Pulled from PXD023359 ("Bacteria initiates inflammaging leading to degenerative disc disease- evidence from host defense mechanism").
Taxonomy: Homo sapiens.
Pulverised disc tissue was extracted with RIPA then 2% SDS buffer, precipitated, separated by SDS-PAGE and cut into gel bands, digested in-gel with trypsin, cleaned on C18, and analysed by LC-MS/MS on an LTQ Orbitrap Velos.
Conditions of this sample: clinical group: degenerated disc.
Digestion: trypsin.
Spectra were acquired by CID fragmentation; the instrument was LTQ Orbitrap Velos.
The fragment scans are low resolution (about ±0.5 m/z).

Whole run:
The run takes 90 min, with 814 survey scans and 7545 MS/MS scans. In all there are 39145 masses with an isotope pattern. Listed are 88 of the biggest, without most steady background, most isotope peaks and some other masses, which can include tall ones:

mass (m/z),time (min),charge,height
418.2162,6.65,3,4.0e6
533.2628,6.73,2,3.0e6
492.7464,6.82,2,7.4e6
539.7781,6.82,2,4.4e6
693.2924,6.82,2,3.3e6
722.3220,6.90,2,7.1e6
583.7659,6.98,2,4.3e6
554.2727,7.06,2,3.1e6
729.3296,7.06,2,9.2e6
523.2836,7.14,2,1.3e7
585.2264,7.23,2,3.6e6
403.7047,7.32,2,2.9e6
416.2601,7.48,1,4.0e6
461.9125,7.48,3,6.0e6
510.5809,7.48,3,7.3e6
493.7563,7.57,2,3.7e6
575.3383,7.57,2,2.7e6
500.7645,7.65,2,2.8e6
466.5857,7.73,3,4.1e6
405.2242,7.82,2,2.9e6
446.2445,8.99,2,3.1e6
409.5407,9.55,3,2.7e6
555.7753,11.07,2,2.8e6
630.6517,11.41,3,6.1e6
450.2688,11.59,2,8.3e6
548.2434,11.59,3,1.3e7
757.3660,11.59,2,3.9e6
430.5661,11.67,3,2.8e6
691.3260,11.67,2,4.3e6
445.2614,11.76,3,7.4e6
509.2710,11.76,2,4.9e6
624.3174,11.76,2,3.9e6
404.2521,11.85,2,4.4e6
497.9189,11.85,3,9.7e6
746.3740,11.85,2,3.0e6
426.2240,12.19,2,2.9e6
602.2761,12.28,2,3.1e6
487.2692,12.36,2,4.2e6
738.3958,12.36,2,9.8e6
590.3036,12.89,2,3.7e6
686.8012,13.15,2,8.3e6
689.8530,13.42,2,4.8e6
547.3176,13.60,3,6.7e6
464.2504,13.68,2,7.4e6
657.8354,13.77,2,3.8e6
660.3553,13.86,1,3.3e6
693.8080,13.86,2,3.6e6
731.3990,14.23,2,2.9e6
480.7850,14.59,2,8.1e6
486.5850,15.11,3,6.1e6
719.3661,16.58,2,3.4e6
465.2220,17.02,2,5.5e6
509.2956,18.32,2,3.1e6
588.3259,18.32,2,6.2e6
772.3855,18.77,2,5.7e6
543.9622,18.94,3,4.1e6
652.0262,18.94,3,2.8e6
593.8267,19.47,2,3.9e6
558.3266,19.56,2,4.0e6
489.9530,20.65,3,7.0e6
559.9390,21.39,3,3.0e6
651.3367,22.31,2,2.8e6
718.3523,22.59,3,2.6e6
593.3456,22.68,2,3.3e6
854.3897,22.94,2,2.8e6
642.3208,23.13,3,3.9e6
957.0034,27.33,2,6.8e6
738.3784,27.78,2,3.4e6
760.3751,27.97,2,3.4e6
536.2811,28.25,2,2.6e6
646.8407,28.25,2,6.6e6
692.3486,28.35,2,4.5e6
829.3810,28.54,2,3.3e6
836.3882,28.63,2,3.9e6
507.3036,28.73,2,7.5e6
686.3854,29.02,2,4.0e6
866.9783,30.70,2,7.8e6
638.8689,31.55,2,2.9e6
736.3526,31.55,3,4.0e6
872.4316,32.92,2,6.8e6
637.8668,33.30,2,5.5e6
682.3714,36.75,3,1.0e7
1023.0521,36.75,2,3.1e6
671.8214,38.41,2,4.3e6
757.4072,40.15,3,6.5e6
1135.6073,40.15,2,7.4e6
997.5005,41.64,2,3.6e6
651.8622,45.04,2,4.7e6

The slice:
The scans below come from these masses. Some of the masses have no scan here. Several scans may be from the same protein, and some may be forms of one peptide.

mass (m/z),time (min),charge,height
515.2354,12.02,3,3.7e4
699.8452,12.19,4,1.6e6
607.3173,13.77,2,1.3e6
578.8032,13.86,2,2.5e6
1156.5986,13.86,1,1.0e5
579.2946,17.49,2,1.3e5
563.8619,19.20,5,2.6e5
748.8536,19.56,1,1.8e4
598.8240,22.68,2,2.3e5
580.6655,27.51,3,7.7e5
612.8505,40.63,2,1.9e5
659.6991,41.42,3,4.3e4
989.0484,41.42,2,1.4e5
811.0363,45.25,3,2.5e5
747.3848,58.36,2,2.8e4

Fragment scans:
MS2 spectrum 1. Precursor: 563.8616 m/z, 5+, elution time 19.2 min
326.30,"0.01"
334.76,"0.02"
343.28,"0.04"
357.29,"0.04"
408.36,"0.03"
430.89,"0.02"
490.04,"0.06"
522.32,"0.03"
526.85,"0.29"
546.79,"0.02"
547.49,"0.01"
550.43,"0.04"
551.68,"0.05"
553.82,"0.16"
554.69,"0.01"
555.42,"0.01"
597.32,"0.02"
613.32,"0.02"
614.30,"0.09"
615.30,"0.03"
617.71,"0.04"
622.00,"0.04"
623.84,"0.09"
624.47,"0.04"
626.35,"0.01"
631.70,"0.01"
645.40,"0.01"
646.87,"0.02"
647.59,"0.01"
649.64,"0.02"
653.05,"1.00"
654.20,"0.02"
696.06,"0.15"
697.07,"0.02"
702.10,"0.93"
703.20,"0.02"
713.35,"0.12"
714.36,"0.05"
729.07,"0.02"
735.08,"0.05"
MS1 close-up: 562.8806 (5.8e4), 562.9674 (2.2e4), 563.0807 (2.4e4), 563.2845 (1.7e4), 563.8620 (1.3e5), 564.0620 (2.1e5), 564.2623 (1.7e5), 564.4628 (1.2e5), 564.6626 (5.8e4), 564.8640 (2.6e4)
Likeliest peptide: WQQGNVFSC(cam)SVMHE(me)ALHNHYTQK
Assignment confidence: 30%
Runners-up: another sequence or form, 70%
Ions assigned:
y4-NH3 522.32
b5 614.30
b5 isotope 615.30
y15+++ 623.84
y16+++ 653.05
y17+++ 702.10
b6 713.35
b6 isotope 714.36

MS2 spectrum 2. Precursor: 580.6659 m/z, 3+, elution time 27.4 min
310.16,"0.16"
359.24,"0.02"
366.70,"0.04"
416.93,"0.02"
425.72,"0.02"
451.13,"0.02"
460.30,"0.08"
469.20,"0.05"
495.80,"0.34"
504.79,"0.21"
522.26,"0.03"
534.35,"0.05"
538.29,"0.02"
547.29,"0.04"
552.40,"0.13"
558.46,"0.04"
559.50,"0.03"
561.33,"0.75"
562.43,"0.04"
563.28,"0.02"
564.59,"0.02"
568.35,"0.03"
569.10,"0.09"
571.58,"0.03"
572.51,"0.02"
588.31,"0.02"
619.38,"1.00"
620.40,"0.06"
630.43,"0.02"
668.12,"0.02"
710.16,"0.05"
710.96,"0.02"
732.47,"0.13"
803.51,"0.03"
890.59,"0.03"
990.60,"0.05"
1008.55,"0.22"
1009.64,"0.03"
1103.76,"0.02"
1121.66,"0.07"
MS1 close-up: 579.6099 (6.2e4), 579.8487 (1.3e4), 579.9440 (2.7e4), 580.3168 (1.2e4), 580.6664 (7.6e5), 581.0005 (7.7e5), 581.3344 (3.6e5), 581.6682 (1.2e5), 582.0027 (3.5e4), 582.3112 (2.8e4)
Likeliest peptide: (cam)-IHLISTQSAIPYALR
Assignment confidence: 55%
Runners-up: IH(cam)LISTQSAIPYALR, 15%; another sequence or form, 30%
Positional isomers that this scan does not fully resolve.
Ions assigned (best match):
y5++ 310.16
y3 359.24
y6++ 366.70
b7++ 425.72
b8-H2O++ 460.30
b8++ 469.20
b9-H2O++ 495.80
b9++ 504.79
y4 522.26
b4 534.35
b10-H2O++ 552.40
b10++ 561.33
y5 619.38
y5 isotope 620.40
y6 732.47
y7 803.51
y8 890.59
b9-H2O 990.60
b9 1008.55
b9 isotope 1009.64
b10 1121.66

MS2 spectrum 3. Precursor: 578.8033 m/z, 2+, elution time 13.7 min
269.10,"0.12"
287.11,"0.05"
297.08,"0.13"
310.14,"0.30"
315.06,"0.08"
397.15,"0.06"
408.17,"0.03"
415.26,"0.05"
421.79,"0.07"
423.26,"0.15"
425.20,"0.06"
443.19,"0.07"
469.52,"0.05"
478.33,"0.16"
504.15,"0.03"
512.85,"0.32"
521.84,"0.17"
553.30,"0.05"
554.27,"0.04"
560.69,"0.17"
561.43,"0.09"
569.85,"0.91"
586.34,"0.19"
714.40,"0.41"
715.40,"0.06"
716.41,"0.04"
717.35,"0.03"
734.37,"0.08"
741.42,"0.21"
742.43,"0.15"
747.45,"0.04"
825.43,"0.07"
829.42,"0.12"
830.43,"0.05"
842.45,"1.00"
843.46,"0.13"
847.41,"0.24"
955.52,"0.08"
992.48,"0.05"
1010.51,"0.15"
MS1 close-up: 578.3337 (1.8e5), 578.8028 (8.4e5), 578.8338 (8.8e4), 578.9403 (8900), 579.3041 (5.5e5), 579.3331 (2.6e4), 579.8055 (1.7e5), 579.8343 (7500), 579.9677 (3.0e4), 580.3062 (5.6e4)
Likeliest peptide: GGSIQQYIYK
Assignment confidence: 99%
Ions assigned:
a4 287.11
b4-H2O 297.08
y2 310.14
b4 315.06
a5 415.26
y6++ 421.79
y3 423.26
b5-H2O 425.20
b5 443.19
y7++ 478.33
y8-H2O++ 512.85
y8++ 521.84
b6-H2O 553.30
p-H2O++ 569.85
y4 586.34
y5 714.40
y5 isotope 715.40
b7 734.37
y6-NH3 825.43
b8-H2O 829.42
y6 842.45
y6 isotope 843.46
b8 847.41
y7 955.52
b9-H2O 992.48
b9 1010.51

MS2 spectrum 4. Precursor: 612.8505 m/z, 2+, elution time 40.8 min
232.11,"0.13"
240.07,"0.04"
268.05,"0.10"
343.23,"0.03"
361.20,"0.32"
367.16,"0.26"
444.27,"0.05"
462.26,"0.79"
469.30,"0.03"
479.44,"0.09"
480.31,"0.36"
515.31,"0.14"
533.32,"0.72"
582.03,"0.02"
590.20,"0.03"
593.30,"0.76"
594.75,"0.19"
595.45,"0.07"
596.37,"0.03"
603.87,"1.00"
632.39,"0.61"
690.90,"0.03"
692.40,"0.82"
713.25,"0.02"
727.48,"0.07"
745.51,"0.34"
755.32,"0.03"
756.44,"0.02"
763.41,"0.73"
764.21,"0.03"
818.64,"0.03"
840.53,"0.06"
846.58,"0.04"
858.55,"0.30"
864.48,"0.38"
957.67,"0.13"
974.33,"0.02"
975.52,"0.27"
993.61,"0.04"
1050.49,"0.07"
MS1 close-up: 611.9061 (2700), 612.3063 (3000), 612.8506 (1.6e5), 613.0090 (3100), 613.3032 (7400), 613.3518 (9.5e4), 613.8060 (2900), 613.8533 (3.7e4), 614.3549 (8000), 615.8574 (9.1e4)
Likeliest peptide: unknown

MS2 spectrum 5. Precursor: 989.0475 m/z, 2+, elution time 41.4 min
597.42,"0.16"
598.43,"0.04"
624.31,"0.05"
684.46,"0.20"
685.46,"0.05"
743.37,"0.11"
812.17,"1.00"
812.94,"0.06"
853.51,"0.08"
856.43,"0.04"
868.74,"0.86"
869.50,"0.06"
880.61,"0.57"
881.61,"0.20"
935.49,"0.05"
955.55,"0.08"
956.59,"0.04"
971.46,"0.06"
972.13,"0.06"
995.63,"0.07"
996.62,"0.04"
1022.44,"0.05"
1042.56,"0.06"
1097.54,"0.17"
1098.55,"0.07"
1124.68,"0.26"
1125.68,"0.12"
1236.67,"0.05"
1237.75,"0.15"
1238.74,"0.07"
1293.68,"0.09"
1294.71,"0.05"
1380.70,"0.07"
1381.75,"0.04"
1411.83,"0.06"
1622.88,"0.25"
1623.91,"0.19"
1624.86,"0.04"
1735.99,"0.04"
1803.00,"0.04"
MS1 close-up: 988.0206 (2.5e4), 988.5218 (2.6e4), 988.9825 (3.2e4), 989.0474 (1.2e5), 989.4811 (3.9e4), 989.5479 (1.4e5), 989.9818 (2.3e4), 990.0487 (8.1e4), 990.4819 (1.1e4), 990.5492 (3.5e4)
Likeliest peptide: LQLPNC(pam)IEDPVSPIVLR
Assignment confidence: 90%
Ions assigned:
y5 597.42
y5 isotope 598.43
y6 684.46
y6 isotope 685.46
y14++ 812.17
b7 853.51
y15++ 868.74
y8 880.61
y8 isotope 881.61
y9 995.63
y9 isotope 996.62
b9 1097.54
b9 isotope 1098.55
y10 1124.68
y10 isotope 1125.68
y11 1237.75
y11 isotope 1238.74
b11 1293.68
b11 isotope 1294.71
b12 1380.70
b12 isotope 1381.75
y12 1411.83
y14 1622.88
y14 isotope 1623.91
y15 1735.99
b16 1803.00

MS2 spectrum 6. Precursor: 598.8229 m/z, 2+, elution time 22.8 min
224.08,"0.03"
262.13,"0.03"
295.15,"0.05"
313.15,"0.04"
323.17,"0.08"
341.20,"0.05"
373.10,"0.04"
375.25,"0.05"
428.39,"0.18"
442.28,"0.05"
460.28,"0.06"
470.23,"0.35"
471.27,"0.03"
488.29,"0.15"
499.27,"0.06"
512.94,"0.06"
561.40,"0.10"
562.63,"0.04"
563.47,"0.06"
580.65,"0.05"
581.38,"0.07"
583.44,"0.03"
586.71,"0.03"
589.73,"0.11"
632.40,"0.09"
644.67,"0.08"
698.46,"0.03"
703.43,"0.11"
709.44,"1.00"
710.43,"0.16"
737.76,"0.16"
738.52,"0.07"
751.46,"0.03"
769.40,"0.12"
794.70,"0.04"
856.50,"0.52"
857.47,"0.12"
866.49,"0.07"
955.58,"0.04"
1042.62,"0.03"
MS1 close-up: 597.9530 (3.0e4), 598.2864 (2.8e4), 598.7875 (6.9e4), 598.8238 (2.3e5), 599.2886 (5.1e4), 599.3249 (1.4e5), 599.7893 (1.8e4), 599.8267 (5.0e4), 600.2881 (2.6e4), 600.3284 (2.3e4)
Likeliest peptide: RRC(pam)GGPAPGVR
Assignment confidence: 85%
Runners-up: another sequence or form, 15%
Ions assigned:
b2-H2O 295.15
y4 428.39
b3-NH3 470.23
b3-NH3 isotope 471.27
y5 499.27
b5-H2O 583.44
p-H2O++ 589.73
b6 698.46
y8 710.43
b7-H2O 751.46
b7 769.40
b8 866.49

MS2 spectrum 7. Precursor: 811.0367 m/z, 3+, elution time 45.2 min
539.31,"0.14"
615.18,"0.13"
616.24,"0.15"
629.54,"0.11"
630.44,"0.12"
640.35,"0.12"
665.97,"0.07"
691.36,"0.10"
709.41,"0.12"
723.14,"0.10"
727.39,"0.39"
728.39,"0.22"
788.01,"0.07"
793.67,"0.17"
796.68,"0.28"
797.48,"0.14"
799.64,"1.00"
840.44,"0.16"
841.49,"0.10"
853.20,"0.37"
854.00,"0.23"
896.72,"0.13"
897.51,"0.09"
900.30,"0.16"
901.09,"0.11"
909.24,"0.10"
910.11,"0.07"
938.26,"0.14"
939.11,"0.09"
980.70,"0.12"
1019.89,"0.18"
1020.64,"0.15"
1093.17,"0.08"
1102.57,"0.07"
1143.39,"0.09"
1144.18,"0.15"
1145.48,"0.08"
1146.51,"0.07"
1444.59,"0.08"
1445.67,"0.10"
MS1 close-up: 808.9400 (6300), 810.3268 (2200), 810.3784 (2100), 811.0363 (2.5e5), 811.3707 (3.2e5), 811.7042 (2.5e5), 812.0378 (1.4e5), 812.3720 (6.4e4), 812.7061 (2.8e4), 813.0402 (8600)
Likeliest peptide: FGSYC(pam)PTTC(cam)GIADFLSTYQTK
Assignment confidence: 30%
Runners-up: another sequence or form, 70%
Ions assigned:
y4 539.31
y5 640.35
y6-H2O 709.41
b13++ 723.14
y6 727.39
y6 isotope 728.39
b14++ 796.68
y7 840.44
y7 isotope 841.49
b15++ or y15++ 853.20
b16++ 896.72
y9 1102.57
b20++ 1143.39
b10 1145.48
b10 isotope 1146.51
b13 1444.59

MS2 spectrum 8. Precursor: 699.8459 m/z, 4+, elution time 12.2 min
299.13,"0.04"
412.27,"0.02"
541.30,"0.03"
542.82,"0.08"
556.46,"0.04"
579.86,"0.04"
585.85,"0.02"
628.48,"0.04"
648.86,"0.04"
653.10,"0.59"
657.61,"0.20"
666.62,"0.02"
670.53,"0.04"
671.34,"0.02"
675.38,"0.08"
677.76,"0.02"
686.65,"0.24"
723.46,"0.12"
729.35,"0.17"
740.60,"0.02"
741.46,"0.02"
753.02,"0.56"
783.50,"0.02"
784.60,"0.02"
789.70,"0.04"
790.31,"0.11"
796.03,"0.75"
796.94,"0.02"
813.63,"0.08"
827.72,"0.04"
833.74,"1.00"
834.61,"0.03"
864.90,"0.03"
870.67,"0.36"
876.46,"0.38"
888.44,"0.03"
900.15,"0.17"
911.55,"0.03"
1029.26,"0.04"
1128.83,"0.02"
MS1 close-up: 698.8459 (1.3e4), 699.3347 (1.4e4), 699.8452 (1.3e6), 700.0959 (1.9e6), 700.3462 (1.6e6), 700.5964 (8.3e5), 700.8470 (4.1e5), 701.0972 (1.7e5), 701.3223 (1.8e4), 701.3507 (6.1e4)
Likeliest peptide: VAQLEAQC(cam)QE(me)PC(cam)KD(me)TVQIHDITGK
Assignment confidence: 55%
Runners-up: VAQLEAQC(cam)QE(me)PC(cam)K(me)DTVQIHDITGK, 25%; another sequence or form, 20%
Positional isomers that this scan does not fully resolve.
Ions assigned (best match):
b3 299.13
b4 412.27
b5 541.30
y14+++ 542.82
y10++ 556.46
y6 670.53
y6 isotope 671.34
y17+++ 686.65
y18+++ 729.35
b7 740.60
y19+++ 753.02
y7 783.50
y20+++ 796.03
y14++ 813.63
y21+++ 833.74
y23+++ or b8 900.15
y8 911.55
y17++ 1029.26
y19++ 1128.83

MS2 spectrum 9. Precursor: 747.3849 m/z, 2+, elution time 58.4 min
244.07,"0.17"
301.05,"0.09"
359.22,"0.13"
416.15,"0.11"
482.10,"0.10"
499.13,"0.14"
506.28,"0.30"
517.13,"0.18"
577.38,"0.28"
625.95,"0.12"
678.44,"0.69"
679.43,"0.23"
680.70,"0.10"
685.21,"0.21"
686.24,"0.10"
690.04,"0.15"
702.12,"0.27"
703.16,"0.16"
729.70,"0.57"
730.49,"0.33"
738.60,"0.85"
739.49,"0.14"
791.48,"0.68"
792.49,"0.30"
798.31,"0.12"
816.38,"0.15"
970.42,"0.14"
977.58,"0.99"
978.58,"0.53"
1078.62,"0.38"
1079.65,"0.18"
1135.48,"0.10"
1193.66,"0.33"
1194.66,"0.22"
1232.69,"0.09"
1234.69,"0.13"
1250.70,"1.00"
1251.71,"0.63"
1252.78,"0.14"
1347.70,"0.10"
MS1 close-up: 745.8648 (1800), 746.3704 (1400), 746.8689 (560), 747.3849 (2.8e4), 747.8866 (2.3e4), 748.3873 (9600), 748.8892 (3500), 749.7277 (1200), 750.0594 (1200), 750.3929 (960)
Likeliest peptide: N(deam)QGN(deam)TWLTAFVLK
Assignment confidence: 80%
Runners-up: NQ(deam)GN(deam)TWLTAFVLK, 20%
Positional isomers that this scan does not fully resolve.
Ions assigned (best match):
b2 244.07
b3 301.05
y3 359.22
b4 416.15
b5-H2O 499.13
y4 506.28
b5 517.13
y5 577.38
y11++ 625.95
y6 678.44
y6 isotope 679.43
b6-H2O 685.21
y12++ 690.04
p-H2O++ 738.60
y7 791.48
y7 isotope 792.49
b7-H2O 798.31
b7 816.38
b9-H2O 970.42
y8 977.58
y8 isotope 978.58
y9 1078.62
y9 isotope 1079.65
b10 1135.48
y10 1193.66
y10 isotope 1194.66
y11-H2O 1232.69
b11 1234.69
y11 1250.70
y11 isotope 1251.71
b12 1347.70

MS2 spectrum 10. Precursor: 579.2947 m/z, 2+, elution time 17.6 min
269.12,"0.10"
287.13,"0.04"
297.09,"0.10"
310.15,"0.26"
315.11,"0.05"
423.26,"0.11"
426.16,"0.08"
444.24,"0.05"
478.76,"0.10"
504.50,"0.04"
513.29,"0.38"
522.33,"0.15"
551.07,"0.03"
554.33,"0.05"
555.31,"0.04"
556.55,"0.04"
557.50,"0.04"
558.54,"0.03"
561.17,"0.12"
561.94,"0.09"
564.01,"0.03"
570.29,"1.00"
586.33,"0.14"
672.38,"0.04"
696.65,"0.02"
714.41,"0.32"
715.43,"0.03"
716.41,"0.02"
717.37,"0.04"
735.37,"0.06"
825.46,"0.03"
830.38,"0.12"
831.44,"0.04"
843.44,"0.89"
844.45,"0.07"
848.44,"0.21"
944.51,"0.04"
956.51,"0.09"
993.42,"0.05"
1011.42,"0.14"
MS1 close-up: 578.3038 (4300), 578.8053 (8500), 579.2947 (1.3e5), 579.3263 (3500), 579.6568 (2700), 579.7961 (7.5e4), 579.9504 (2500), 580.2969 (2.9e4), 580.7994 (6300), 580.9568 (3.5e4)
Against scan 3, this peptide measures about 0.98 Da heavier. Shared peaks include that scan's b4, y2, y3, y4, y5, y7++ and y8++.
Likeliest peptide: GGSIQ(deam)QYIYK
Assignment confidence: 98%
Ions assigned:
a4 287.13
b4-H2O 297.09
y2 310.15
b4 315.11
y3 423.26
b5-H2O 426.16
b5 444.24
y7++ 478.76
y8-H2O++ 513.29
y8++ 522.33
b6-H2O 554.33
p-H2O++ 570.29
y4 586.33
y5 714.41
y5 isotope 715.43
b7-H2O 717.37
b7 735.37
y6-H2O 825.46
b8-H2O 830.38
y6 843.44
y6 isotope 844.45
b8 848.44
y7 956.51
b9-H2O 993.42
b9 1011.42

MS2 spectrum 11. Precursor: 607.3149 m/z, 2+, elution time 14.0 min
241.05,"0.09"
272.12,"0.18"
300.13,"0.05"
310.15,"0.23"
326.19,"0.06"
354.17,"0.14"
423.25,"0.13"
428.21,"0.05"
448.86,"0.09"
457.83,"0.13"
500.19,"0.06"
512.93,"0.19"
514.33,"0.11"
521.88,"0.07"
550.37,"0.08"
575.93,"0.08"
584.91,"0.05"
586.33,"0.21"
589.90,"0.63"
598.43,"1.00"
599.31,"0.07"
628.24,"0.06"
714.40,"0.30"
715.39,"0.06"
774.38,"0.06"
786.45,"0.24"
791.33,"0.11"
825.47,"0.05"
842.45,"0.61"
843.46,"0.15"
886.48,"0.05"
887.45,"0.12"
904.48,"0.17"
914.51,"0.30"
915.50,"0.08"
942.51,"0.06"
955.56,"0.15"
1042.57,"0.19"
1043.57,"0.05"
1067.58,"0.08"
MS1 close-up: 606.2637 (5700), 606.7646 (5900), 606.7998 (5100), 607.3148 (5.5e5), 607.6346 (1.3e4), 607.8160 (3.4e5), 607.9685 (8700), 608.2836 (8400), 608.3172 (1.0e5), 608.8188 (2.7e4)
Compared with scan 3, this peptide measures about 57.02 Da heavier. Recurring here: that scan's y2, y3, y4, y5, y6, y7 and y8++. Moved by the same mass: that scan's b5 to 500.19, b7 to 791.33, b8 to 904.48, b9 to 1067.58.
Likeliest peptide: (cam)-GGSIQQYIYK
Assignment confidence: 75%
Runners-up: another sequence or form, 25%
Ions assigned:
b3-H2O 241.05
y2 310.15
b4-H2O 354.17
y3 423.25
b5 500.19
y8-H2O++ 512.93
y8++ 521.88
y9++ 550.37
y4 586.33
p-H2O++ 598.43
b6 628.24
y5 714.40
y5 isotope 715.39
b7-NH3 774.38
b7 791.33
y6-NH3 825.47
y6 842.45
y6 isotope 843.46
b8-H2O 886.48
b8-NH3 887.45
b8 904.48
y7 955.56
y8 1042.57
y8 isotope 1043.57
b9 1067.58

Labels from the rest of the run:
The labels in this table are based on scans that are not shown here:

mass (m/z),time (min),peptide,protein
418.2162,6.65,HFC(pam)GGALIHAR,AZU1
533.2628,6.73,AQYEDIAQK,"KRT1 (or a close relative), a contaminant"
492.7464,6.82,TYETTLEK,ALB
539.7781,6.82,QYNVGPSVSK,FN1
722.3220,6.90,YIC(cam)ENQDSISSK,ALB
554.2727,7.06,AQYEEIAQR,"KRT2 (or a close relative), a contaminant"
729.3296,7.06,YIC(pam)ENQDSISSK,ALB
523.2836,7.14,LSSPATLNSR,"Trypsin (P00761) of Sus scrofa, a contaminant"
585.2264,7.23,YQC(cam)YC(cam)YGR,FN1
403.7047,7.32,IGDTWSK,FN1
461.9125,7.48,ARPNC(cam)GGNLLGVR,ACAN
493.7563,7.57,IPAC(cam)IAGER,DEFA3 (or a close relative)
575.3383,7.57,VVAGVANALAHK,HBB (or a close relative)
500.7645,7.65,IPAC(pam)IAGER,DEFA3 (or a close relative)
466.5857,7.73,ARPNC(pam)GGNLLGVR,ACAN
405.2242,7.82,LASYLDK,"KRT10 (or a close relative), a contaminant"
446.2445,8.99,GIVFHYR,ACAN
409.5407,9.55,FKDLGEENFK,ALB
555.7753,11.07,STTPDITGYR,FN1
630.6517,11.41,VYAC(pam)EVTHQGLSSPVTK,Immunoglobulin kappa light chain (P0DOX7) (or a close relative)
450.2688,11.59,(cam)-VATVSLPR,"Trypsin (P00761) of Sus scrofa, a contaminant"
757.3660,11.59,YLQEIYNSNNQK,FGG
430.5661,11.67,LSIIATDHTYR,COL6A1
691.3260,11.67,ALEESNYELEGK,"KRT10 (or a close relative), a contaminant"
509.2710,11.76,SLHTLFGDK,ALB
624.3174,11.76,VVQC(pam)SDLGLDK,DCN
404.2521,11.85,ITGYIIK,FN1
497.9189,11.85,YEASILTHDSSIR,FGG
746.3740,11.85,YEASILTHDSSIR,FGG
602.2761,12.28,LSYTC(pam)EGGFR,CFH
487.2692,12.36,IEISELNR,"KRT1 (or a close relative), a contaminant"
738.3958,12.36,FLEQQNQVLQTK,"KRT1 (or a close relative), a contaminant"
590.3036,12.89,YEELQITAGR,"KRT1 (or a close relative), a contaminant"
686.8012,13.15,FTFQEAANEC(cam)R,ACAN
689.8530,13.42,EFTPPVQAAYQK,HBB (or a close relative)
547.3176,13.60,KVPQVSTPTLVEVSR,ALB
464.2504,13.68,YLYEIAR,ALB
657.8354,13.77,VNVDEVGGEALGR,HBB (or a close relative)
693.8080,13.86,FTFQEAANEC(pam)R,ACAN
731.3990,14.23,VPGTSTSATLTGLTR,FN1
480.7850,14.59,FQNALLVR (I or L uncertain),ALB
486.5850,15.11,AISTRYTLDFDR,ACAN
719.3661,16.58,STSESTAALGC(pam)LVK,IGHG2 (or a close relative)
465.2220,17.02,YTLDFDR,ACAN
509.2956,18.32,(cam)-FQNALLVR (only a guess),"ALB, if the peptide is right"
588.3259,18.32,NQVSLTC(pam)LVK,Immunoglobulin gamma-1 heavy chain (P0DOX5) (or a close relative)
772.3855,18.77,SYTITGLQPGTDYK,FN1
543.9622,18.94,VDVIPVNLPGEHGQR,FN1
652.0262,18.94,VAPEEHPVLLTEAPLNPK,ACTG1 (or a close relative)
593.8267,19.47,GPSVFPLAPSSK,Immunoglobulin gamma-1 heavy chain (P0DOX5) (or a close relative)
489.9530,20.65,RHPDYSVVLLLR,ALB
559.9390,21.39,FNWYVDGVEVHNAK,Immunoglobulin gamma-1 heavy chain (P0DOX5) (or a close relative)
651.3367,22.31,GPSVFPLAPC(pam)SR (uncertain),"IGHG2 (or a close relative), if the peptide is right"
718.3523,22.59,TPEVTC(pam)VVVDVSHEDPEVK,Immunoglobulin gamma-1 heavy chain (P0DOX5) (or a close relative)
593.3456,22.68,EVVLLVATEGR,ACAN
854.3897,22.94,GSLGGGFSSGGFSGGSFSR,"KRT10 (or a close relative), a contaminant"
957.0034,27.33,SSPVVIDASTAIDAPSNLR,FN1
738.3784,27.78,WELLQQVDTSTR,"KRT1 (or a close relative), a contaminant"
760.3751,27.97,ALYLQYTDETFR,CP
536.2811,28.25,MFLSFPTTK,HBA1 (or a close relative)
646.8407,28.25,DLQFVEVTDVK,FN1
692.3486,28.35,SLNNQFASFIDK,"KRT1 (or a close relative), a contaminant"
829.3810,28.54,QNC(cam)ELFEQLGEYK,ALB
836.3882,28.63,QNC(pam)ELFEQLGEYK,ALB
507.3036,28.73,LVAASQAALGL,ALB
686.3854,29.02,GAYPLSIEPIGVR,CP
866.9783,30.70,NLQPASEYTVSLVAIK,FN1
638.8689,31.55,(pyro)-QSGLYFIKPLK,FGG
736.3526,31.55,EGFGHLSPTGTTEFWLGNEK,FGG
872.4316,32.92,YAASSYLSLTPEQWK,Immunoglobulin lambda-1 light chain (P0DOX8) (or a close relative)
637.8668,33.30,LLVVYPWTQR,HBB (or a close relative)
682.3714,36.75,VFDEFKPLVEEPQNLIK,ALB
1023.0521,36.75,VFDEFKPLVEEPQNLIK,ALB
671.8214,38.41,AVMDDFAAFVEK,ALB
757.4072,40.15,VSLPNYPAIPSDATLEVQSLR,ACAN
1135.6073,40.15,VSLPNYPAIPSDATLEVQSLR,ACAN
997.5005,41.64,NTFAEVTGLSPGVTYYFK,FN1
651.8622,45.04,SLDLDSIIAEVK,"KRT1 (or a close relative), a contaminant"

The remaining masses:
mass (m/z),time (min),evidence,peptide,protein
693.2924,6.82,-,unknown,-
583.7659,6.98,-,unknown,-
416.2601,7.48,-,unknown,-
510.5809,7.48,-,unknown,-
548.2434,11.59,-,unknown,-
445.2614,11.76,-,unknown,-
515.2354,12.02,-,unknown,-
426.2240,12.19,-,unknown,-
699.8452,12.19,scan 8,VAQLEAQC(cam)QE(me)PC(cam)KD(me)TVQIHDITGK (uncertain),"FGG, if the peptide is right"
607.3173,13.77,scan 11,(cam)-GGSIQQYIYK (uncertain),"PRG4, if the peptide is right"
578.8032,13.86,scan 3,GGSIQQYIYK,PRG4
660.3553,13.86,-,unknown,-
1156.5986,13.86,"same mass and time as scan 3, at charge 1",GGSIQQYIYK,PRG4
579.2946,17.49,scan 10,GGSIQ(deam)QYIYK,PRG4
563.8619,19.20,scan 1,WQQGNVFSC(cam)SVMHE(me)ALHNHYTQK (only a guess),"Immunoglobulin gamma-1 heavy chain (P0DOX5) (or a close relative), if the peptide is right"
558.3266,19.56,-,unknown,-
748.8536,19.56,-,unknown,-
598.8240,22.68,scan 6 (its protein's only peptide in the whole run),RRC(pam)GGPAPGVR,NCAN (rests on one peptide)
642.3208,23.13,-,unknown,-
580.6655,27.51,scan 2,(cam)-IHLISTQSAIPYALR (uncertain),"FGG, if the peptide is right"
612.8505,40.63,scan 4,unknown,-
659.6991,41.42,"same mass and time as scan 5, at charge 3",LQLPNC(pam)IEDPVSPIVLR,ITGAM
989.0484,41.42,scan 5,LQLPNC(pam)IEDPVSPIVLR,ITGAM
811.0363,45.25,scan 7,FGSYC(pam)PTTC(cam)GIADFLSTYQTK (only a guess),"FGG, if the peptide is right"
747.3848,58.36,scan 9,N(deam)QGN(deam)TWLTAFVLK (site uncertain),A2M (or a close relative)